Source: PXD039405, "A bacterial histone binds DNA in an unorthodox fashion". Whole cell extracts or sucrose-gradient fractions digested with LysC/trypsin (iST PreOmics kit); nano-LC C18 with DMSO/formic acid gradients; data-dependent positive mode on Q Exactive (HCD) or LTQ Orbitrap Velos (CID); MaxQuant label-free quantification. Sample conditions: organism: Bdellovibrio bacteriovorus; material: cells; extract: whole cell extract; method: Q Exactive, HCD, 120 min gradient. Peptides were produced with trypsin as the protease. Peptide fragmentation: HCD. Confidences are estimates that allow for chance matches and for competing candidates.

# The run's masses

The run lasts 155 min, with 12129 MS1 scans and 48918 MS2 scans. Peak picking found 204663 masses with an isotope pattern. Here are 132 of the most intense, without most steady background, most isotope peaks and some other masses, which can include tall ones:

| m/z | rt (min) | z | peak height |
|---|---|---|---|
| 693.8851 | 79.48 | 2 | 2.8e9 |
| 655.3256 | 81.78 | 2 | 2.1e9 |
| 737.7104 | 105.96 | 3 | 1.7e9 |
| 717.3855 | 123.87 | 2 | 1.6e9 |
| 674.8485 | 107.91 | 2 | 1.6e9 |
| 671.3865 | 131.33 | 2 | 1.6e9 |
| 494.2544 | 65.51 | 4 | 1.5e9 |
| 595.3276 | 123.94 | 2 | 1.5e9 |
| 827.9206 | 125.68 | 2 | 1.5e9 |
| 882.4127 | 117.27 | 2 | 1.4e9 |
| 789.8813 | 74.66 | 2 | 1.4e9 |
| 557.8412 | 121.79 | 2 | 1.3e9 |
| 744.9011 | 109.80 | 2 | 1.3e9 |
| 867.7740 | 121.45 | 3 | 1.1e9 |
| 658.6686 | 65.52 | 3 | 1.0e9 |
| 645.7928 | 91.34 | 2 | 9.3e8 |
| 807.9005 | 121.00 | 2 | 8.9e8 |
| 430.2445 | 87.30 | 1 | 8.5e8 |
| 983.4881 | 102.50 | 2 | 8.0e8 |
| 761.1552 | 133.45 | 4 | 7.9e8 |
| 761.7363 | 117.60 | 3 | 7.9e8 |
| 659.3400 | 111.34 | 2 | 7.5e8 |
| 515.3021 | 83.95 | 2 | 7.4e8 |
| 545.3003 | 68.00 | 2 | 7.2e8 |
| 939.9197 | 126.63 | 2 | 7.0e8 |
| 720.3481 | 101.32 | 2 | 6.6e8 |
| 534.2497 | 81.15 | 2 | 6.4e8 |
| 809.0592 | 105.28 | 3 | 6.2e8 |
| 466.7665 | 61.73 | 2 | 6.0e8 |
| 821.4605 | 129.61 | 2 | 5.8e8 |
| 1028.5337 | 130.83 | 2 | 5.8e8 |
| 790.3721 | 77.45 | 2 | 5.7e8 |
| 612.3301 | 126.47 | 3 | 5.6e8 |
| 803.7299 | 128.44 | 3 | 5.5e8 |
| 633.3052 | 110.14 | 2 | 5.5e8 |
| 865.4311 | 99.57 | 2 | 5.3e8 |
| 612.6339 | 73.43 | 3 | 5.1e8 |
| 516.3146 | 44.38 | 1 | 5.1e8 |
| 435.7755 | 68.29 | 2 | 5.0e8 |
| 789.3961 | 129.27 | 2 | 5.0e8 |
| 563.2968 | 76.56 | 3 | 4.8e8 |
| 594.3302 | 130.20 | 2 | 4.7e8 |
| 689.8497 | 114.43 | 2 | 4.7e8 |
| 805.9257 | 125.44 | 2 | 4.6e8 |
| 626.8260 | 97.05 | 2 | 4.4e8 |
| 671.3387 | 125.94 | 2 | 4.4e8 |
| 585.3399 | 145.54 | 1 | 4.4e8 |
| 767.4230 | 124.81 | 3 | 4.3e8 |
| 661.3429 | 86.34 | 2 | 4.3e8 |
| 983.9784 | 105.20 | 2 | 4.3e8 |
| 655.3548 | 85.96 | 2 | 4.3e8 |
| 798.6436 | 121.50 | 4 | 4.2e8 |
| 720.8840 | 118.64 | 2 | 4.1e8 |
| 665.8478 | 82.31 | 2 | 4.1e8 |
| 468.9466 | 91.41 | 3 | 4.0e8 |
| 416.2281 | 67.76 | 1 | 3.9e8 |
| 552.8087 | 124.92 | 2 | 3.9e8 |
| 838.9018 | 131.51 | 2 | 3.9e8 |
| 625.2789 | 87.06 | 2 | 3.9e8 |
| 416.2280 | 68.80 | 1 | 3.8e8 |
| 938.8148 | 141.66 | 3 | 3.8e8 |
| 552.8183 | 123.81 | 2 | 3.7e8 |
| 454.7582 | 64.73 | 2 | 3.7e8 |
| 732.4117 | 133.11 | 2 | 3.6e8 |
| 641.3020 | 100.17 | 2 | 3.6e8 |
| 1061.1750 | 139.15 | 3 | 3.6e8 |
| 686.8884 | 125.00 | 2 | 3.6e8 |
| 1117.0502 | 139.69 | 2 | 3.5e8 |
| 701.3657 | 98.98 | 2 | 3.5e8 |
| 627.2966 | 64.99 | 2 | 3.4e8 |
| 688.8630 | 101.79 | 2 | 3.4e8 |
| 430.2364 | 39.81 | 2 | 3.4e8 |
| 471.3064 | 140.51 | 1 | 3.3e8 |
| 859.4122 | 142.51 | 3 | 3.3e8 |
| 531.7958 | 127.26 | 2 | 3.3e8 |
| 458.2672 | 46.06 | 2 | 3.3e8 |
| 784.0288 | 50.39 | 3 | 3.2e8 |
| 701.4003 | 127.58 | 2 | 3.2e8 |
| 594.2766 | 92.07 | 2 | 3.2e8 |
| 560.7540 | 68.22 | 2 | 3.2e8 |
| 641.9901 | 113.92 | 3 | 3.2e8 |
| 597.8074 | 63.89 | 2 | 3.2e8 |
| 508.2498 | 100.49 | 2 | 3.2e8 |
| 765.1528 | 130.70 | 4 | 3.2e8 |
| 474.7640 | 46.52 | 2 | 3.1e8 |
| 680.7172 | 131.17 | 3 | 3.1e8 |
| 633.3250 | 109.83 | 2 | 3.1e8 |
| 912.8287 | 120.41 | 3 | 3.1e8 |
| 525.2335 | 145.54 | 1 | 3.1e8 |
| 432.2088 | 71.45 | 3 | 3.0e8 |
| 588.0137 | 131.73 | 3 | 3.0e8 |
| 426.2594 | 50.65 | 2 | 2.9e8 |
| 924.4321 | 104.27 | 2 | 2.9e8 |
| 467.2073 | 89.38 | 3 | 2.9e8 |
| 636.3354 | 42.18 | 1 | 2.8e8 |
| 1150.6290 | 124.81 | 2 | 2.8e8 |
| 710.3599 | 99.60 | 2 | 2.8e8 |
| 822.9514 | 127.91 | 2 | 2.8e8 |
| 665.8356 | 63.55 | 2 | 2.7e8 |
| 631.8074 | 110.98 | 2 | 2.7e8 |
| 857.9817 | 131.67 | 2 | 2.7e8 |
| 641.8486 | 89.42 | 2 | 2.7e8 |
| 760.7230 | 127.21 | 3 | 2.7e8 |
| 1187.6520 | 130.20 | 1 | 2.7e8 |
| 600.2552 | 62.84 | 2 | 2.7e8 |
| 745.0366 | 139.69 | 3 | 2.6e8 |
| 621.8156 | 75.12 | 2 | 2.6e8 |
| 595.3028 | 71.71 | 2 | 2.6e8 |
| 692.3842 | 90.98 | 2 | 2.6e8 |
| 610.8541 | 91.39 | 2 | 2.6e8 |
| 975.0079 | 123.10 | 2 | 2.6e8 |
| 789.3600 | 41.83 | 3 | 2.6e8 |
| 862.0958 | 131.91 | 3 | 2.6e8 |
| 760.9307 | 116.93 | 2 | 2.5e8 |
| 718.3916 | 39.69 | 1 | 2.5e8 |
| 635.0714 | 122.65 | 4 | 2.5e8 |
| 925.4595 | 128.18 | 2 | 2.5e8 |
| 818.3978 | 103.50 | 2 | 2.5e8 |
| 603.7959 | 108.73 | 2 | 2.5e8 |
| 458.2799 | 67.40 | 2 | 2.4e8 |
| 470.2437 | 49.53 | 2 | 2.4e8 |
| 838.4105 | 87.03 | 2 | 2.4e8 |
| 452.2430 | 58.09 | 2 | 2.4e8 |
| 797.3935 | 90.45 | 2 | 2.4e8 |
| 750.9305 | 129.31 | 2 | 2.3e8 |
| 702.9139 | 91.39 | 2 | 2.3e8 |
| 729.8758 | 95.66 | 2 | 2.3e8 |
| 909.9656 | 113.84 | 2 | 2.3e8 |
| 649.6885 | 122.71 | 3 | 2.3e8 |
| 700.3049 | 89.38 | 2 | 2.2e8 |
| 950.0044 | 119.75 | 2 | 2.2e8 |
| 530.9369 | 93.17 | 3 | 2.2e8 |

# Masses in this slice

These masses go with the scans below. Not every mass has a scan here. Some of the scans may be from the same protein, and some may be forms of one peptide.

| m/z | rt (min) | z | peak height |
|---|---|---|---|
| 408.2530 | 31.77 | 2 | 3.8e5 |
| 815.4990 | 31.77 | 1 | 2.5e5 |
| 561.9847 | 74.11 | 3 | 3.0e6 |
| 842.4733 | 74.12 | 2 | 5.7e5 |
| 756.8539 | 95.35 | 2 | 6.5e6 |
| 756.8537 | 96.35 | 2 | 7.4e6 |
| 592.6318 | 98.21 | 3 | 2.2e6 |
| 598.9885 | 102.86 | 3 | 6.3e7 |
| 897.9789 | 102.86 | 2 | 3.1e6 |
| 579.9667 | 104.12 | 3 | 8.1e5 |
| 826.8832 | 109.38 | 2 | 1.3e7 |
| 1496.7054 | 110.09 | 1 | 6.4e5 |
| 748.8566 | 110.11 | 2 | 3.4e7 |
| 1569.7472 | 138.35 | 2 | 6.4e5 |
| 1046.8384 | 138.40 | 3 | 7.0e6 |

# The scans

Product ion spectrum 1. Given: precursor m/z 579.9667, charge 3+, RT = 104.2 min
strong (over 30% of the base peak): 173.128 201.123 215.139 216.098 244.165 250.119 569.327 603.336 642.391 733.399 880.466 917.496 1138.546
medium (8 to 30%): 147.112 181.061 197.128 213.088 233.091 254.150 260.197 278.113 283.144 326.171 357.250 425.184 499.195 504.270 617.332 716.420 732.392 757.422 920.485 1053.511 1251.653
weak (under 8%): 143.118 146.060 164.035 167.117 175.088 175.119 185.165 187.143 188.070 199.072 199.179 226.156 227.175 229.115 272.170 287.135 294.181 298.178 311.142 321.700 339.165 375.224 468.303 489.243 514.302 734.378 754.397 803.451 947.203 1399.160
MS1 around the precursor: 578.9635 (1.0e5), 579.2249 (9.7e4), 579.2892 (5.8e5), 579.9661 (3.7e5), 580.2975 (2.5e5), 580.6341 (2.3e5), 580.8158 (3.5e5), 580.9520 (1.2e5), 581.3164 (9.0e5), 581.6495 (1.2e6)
Call: SQASLLSMYDPERLK
Estimated probability: 0.99
Source protein: Molybdopterin oxidoreductase, iron-sulfur binding subunit (hmoA, Q6MML9)
Interpreted peaks: {"147.112": "y1", "199.072": "b2-NH3", "216.098": "b2", "260.197": "y2", "287.135": "b3", "321.700": "y5 2+", "642.391": "y5", "757.422": "y6", "920.485": "y7", "1138.546": "y9", "1251.653": "y10"}
Apparently also in the isolation window: NYFYPDLPK [z=2] - y2 244.165, b2 278.113, y3 357.250, b3 425.184, y5 569.327, y6 732.392

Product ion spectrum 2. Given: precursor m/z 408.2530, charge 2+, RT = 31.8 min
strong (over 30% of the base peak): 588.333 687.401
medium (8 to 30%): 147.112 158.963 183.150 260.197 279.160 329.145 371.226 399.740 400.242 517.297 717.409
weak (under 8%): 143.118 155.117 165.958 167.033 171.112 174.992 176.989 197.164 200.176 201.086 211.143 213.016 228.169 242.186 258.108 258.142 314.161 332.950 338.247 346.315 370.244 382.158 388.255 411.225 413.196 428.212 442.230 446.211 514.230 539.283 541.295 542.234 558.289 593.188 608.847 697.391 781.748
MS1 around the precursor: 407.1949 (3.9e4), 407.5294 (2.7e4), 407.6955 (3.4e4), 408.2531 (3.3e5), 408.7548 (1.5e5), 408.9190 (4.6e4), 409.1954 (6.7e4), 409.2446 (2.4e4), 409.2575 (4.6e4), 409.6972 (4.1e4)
Call: KVAEQLK
Estimated probability: 0.99
Source protein: Molybdopterin oxidoreductase, iron-sulfur binding subunit (hmoA, Q6MML9)
Interpreted peaks: {"143.118": "VA-CO internal", "147.112": "y1", "171.112": "VA internal", "200.176": "a2", "201.086": "AE internal", "211.143": "b2-NH3", "228.169": "b2", "242.186": "y2-H2O", "258.108": "EQ internal", "260.197": "y2", "329.145": "AEQ internal", "370.244": "y3-H2O", "371.226": "y3-NH3", "388.255": "y3", "399.740": "precursor-NH3 2+", "400.242": "precursor-NH3 2+ isotope", "411.225": "b4-NH3", "428.212": "VAEQ internal", "442.230": "AEQL internal", "517.297": "y4", "539.283": "b5-NH3", "588.333": "y5", "687.401": "y6"}

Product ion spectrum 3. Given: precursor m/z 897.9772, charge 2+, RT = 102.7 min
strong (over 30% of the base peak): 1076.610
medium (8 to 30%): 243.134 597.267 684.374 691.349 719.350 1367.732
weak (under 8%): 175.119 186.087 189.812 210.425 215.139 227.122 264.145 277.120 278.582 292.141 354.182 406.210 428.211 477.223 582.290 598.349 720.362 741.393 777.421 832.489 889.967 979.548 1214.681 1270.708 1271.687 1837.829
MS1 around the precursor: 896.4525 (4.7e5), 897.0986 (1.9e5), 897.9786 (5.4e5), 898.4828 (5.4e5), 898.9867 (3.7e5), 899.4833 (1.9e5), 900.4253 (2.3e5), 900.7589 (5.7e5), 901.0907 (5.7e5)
Call: IEANPGHPFSISGLSIR
Estimated probability: 0.99
Source protein: Molybdopterin oxidoreductase, iron-sulfur binding subunit (hmoA, Q6MML9)
Interpreted peaks: {"175.119": "y1", "186.087": "AN internal", "215.139": "a2", "243.134": "b2", "292.141": "PGH internal", "428.211": "b4", "582.290": "b6", "684.374": "y13 2+", "691.349": "a7", "719.350": "b7", "741.393": "y14 2+", "832.489": "y8", "979.548": "y9", "1076.610": "y10", "1270.708": "y12", "1367.732": "y13"}

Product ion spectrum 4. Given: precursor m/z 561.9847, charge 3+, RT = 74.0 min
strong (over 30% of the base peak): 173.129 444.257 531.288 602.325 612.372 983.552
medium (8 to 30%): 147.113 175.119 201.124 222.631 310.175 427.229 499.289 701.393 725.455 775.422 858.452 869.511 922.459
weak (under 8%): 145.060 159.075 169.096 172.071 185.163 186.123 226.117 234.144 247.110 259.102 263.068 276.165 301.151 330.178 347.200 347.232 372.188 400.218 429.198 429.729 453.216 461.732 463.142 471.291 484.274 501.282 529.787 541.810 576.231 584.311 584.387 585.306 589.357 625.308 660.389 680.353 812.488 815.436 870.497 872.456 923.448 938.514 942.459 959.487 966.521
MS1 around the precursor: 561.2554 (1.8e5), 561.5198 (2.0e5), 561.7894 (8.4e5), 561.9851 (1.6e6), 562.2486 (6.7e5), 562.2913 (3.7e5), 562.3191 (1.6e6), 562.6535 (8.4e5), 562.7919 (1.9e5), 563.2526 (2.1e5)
Call: KGDVVILSGNVASPATR
Estimated probability: 0.99
Source protein: Molybdopterin oxidoreductase, iron-sulfur binding subunit (hmoA, Q6MML9)
Interpreted peaks: {"145.060": "SG internal", "159.075": "AS internal", "169.096": "b2-NH3", "172.071": "GN internal", "173.129": "LS-CO internal", "175.119": "y1", "186.123": "b2", "201.124": "LS internal", "222.631": "y4 2+", "259.102": "SGN internal", "276.165": "y2", "301.151": "b3", "330.178": "y3-NH3", "347.200": "y3", "372.188": "LSGN internal", "400.218": "b4", "427.229": "y4-NH3", "444.257": "y4", "471.291": "a5", "499.289": "b5", "531.288": "y5", "541.810": "b11 2+", "584.311": "y6-H2O", "602.325": "y6", "612.372": "b6", "701.393": "y7", "725.455": "b7", "812.488": "b8", "815.436": "y8", "869.511": "b9", "872.456": "y9", "942.459": "y10-NH3", "959.487": "y10", "966.521": "b10-NH3", "983.552": "b10"}

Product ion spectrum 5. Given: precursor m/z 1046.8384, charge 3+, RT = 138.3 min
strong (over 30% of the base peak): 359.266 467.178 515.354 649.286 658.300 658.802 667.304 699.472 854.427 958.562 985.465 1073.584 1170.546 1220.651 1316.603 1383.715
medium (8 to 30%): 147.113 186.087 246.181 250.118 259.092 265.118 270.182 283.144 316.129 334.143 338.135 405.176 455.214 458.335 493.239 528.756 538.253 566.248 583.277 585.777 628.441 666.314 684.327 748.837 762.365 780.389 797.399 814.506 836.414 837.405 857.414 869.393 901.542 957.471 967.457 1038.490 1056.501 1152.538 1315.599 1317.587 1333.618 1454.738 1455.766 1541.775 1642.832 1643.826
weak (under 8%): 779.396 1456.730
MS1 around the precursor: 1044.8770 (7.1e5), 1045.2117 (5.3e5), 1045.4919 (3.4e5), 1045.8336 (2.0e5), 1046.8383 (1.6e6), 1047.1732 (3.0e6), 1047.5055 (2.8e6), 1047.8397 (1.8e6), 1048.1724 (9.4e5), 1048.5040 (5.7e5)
Call: QPEEVTLGMANYYTSAYFDGSDALGVLVK
Estimated probability: 0.99
Source protein: Molybdopterin oxidoreductase, iron-sulfur binding subunit (hmoA, Q6MML9)
Interpreted peaks: {"147.113": "y1", "186.087": "AN internal", "246.181": "y2", "259.092": "EE internal", "265.118": "YT internal", "270.182": "LGV internal", "338.135": "b3-NH3", "359.266": "y3", "455.214": "PEEV internal", "458.335": "y4", "467.178": "b4-NH3", "515.354": "y5", "566.248": "b5-NH3", "583.277": "b5", "628.441": "y6", "666.314": "b6-H2O", "667.304": "b6-NH3", "684.327": "b6", "699.472": "y7", "779.396": "b7-H2O", "780.389": "b7-NH3", "797.399": "b7", "814.506": "y8", "836.414": "b8-H2O", "837.405": "b8-NH3", "854.427": "b8", "901.542": "y9", "957.471": "a9", "958.562": "y10", "967.457": "b9-H2O", "985.465": "b9", "1038.490": "b10-H2O", "1056.501": "b10", "1073.584": "y11", "1152.538": "b11-H2O", "1170.546": "b11", "1220.651": "y12", "1315.599": "b12-H2O", "1316.603": "b12-NH3", "1333.618": "b12", "1383.715": "y13", "1454.738": "y14", "1541.775": "y15", "1642.832": "y16"}

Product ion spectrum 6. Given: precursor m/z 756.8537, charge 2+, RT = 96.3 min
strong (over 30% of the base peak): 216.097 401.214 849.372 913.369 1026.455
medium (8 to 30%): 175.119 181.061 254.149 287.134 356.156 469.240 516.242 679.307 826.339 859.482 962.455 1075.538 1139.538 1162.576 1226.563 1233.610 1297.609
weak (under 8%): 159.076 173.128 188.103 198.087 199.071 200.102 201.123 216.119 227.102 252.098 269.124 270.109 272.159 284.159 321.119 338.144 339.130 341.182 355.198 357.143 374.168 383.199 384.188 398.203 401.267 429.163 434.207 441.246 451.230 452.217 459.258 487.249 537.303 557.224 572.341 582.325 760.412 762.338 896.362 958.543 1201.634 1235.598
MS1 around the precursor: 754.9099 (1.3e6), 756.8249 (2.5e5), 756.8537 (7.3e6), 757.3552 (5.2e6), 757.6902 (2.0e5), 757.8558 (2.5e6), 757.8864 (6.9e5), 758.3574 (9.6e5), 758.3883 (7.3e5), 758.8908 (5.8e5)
Against scan 1, the neutral mass is about 225.19 Da lighter. The peaks in common include scan 1's b2 and b3. Shifted by that mass: that scan's y9 to 913.369 (y7 here), y10 to 1026.455 (y8 here).
Call: SQASLLSM[+15.9949]YDPER
Estimated probability: 0.99
Source protein: Molybdopterin oxidoreductase, iron-sulfur binding subunit (hmoA, Q6MML9)
Interpreted peaks: {"159.076": "AS internal", "173.128": "SL-CO internal", "175.119": "y1", "188.103": "a2", "198.087": "b2-H2O", "199.071": "b2-NH3", "200.102": "QA internal", "201.123": "SL internal", "216.097": "b2", "227.102": "PE internal", "254.149": "ASL-H2O internal", "269.124": "b3-H2O", "270.109": "b3-NH3", "272.159": "ASL internal", "287.134": "b3", "356.156": "b4-H2O", "357.143": "b4-NH3", "374.168": "b4", "383.199": "y3-H2O", "384.188": "y3-NH3", "401.214": "y3", "459.258": "a5", "469.240": "b5-H2O", "487.249": "b5", "516.242": "y4", "582.325": "b6-H2O", "679.307": "y5", "762.338": "y6-CH4SO", "826.339": "y6", "849.372": "y7-CH4SO", "913.369": "y7", "962.455": "y8-CH4SO", "1026.455": "y8", "1075.538": "y9-CH4SO", "1139.538": "y9", "1162.576": "y10-CH4SO", "1226.563": "y10", "1233.610": "y11-CH4SO", "1297.609": "y11"}

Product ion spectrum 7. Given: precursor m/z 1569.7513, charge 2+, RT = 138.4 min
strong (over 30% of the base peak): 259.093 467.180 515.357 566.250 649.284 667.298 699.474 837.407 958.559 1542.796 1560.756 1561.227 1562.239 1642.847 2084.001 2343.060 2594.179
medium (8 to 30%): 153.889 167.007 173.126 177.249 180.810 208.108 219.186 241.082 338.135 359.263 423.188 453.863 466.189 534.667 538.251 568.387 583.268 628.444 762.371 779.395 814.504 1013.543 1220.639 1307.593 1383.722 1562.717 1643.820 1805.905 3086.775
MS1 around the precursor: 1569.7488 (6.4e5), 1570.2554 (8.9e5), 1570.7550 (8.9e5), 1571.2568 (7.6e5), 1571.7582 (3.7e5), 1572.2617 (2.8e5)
Same neutral mass as scan 5, in a different charge state and at about the same time. Shared peaks include that scan's y5, y6, y7, y8, y10, y12, y13 and y16.
Call: QPEEVTLGMANYYTSAYFDGSDALGVLVK
Estimated probability: 0.90
Source protein: Molybdopterin oxidoreductase, iron-sulfur binding subunit (hmoA, Q6MML9)
Interpreted peaks: {"208.108": "b2-H2O", "241.082": "EE-H2O internal", "259.093": "EE internal", "338.135": "b3-NH3", "359.263": "y3", "423.188": "YTSA internal", "466.189": "b4-H2O", "467.180": "b4-NH3", "515.357": "y5", "566.250": "b5-NH3", "583.268": "b5", "628.444": "y6", "667.298": "b6-NH3", "699.474": "y7", "779.395": "b7-H2O", "814.504": "y8", "837.407": "b8-NH3", "958.559": "y10", "1220.639": "y12", "1383.722": "y13", "1560.756": "precursor-H2O 2+", "1561.227": "precursor-NH3 2+", "1642.847": "y16", "1805.905": "y17"}

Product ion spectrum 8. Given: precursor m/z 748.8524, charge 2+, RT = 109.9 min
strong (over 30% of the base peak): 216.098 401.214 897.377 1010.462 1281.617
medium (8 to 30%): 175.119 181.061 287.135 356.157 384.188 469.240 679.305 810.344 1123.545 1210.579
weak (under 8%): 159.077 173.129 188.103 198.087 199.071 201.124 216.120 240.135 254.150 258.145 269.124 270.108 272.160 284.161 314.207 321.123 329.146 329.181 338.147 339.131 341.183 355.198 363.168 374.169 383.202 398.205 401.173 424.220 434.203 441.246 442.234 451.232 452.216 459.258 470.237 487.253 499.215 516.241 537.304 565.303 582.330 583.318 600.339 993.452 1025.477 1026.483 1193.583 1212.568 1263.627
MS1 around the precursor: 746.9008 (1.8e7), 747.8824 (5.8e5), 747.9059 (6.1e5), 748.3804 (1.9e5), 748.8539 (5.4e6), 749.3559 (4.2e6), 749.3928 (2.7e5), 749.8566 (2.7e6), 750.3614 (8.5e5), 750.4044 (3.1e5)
Relative to scan 6, this peptide measures about 16.00 Da lighter. Shared peaks include that scan's b2, b3, b4, b5, y1, y3, y4 and y5. Shifted by that mass: that scan's y6 to 810.344, y7 to 897.377, y8 to 1010.462, y9 to 1123.545, y10 to 1210.579.
Call: SQASLLSMYDPER
Estimated probability: 0.90
Source protein: Molybdopterin oxidoreductase, iron-sulfur binding subunit (hmoA, Q6MML9)
Interpreted peaks: {"159.077": "AS internal", "173.129": "SL-CO internal", "175.119": "y1", "188.103": "a2", "198.087": "b2-H2O", "199.071": "b2-NH3", "201.124": "SL internal", "216.098": "b2", "254.150": "ASL-H2O internal", "269.124": "b3-H2O", "270.108": "b3-NH3", "272.160": "ASL internal", "287.135": "b3", "314.207": "SLL internal", "356.157": "b4-H2O", "374.169": "b4", "383.202": "y3-H2O", "384.188": "y3-NH3", "401.214": "y3", "459.258": "a5", "469.240": "b5-H2O", "487.253": "b5", "499.215": "y4-NH3", "516.241": "y4", "582.330": "b6-H2O", "600.339": "b6", "679.305": "y5", "810.344": "y6", "897.377": "y7", "1010.462": "y8", "1123.545": "y9", "1210.579": "y10", "1281.617": "y11"}

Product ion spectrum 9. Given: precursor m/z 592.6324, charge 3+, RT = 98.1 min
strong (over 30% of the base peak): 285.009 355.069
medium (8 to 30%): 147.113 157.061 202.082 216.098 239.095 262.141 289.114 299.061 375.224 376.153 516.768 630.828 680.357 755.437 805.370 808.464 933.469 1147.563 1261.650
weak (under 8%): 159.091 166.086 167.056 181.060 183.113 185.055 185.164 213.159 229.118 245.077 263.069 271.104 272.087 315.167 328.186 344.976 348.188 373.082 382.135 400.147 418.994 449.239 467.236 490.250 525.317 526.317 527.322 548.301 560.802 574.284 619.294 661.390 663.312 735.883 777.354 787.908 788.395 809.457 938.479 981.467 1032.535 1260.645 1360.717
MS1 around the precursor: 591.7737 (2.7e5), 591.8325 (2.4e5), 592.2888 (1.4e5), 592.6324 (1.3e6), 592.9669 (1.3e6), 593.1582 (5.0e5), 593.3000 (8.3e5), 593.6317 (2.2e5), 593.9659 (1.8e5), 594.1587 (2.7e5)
Call: SNSQVIDVKWEDLDK
Estimated probability: 0.99
Source protein: Molybdopterin oxidoreductase, iron-sulfur binding subunit (hmoA, Q6MML9)
Interpreted peaks: {"147.113": "y1", "159.091": "imm. W", "185.055": "b2-NH3", "202.082": "b2", "262.141": "y2", "271.104": "b3-H2O", "272.087": "b3-NH3", "289.114": "b3", "315.167": "SQV internal", "328.186": "VID internal", "375.224": "y3", "400.147": "b4-NH3", "467.236": "y7 2+", "490.250": "y4", "516.768": "y8 2+", "574.284": "y9 2+", "619.294": "y5", "630.828": "y10 2+", "680.357": "y11 2+", "735.883": "y12-NH3 2+", "787.908": "y13 2+", "805.370": "y6", "933.469": "y7", "1032.535": "y8", "1147.563": "y9", "1260.645": "y10", "1261.650": "y10 isotope"}

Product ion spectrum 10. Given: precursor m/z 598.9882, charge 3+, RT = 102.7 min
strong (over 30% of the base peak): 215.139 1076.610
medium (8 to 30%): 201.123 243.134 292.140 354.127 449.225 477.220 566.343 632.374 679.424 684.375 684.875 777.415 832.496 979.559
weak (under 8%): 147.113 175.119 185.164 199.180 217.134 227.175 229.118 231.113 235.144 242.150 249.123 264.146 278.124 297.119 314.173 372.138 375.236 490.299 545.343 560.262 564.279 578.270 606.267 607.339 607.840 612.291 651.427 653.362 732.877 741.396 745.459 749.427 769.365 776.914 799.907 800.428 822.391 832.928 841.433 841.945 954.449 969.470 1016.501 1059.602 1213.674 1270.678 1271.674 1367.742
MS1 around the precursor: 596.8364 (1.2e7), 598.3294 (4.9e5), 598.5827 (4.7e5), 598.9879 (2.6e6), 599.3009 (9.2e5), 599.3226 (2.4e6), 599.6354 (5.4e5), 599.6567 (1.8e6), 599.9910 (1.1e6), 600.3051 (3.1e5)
The same neutral mass as scan 3, at another charge and at about the same time. Recurring here: scan 3's b2, y1, y8, y9, y10, y13, y13 2+ and y14 2+.
Call: IEANPGHPFSISGLSIR
Estimated probability: 0.99
Source protein: Molybdopterin oxidoreductase, iron-sulfur binding subunit (hmoA, Q6MML9)
Interpreted peaks: {"175.119": "y1", "201.123": "SI internal", "215.139": "a2", "243.134": "b2", "292.140": "PGH internal", "314.173": "b3", "375.236": "y3", "545.343": "y5", "564.279": "b6-H2O", "607.339": "y11 2+", "607.840": "y11 2+ isotope", "632.374": "y6", "684.375": "y13 2+", "684.875": "y13 2+ isotope", "732.877": "y14-NH3 2+", "741.396": "y14 2+", "745.459": "y7", "776.914": "y15 2+", "777.415": "y15 2+ isotope", "832.496": "y8", "832.928": "y16-NH3 2+", "841.433": "y16 2+", "979.559": "y9", "1076.610": "y10", "1213.674": "y11", "1270.678": "y12", "1271.674": "y12 isotope", "1367.742": "y13"}

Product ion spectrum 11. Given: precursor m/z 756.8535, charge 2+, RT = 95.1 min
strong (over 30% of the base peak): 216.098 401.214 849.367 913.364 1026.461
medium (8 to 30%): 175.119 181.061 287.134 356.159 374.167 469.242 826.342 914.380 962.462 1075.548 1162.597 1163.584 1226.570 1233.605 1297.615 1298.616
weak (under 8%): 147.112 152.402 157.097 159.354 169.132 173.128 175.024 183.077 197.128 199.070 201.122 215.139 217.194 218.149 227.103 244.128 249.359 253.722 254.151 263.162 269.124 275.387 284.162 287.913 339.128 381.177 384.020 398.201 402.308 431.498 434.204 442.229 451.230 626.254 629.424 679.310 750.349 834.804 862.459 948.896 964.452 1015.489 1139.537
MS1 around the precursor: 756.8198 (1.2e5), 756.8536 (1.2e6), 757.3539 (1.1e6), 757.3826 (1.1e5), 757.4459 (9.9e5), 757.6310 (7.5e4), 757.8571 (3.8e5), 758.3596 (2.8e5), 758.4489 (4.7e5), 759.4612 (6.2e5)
The same precursor as scan 6. Shared peaks include scan 6's y3, y5, y6, y7, y8, y9, y10 and y11.
Call: SQASLLSM[+15.9949]YDPER
Estimated probability: 0.99
Source protein: Molybdopterin oxidoreductase, iron-sulfur binding subunit (hmoA, Q6MML9)
Interpreted peaks: {"173.128": "SL-CO internal", "175.119": "y1", "199.070": "b2-NH3", "201.122": "SL internal", "216.098": "b2", "227.103": "PE internal", "269.124": "b3-H2O", "287.134": "b3", "356.159": "b4-H2O", "374.167": "b4", "401.214": "y3", "469.242": "b5-H2O", "679.310": "y5", "826.342": "y6", "913.364": "y7", "962.462": "y8-CH4SO", "1026.461": "y8", "1075.548": "y9-CH4SO", "1139.537": "y9", "1226.570": "y10", "1233.605": "y11-CH4SO", "1297.615": "y11", "1298.616": "y11 isotope"}

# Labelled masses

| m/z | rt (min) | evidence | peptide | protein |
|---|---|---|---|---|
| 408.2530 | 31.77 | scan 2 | KVAEQLK | hmoA |
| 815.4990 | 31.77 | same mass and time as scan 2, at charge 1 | KVAEQLK | hmoA |
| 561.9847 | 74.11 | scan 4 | KGDVVILSGNVASPATR | hmoA |
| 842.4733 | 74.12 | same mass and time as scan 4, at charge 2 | KGDVVILSGNVASPATR | hmoA |
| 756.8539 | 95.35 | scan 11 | SQASLLSM[+15.9949]YDPER | hmoA |
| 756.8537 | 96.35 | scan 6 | SQASLLSM[+15.9949]YDPER | hmoA |
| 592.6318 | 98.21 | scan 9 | SNSQVIDVKWEDLDK | hmoA |
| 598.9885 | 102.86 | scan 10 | IEANPGHPFSISGLSIR | hmoA |
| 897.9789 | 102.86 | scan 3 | IEANPGHPFSISGLSIR | hmoA |
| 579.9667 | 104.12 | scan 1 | SQASLLSMYDPERLK | hmoA |
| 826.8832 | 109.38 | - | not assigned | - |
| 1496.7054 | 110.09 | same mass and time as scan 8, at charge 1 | SQASLLSMYDPER | hmoA |
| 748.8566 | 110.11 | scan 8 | SQASLLSMYDPER | hmoA |
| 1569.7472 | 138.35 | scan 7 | QPEEVTLGMANYYTSAYFDGSDALGVLVK | hmoA |
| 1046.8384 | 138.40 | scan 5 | QPEEVTLGMANYYTSAYFDGSDALGVLVK | hmoA |

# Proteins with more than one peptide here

- Scans 1, 2, 3, 4, 5, 6, 7, 8, 9, 10 and 11: 7 peptides of Molybdopterin oxidoreductase, iron-sulfur binding subunit (hmoA, Q6MML9). These scans cover residues 84-112, 121-152 and 164-202 of its 1033 residues.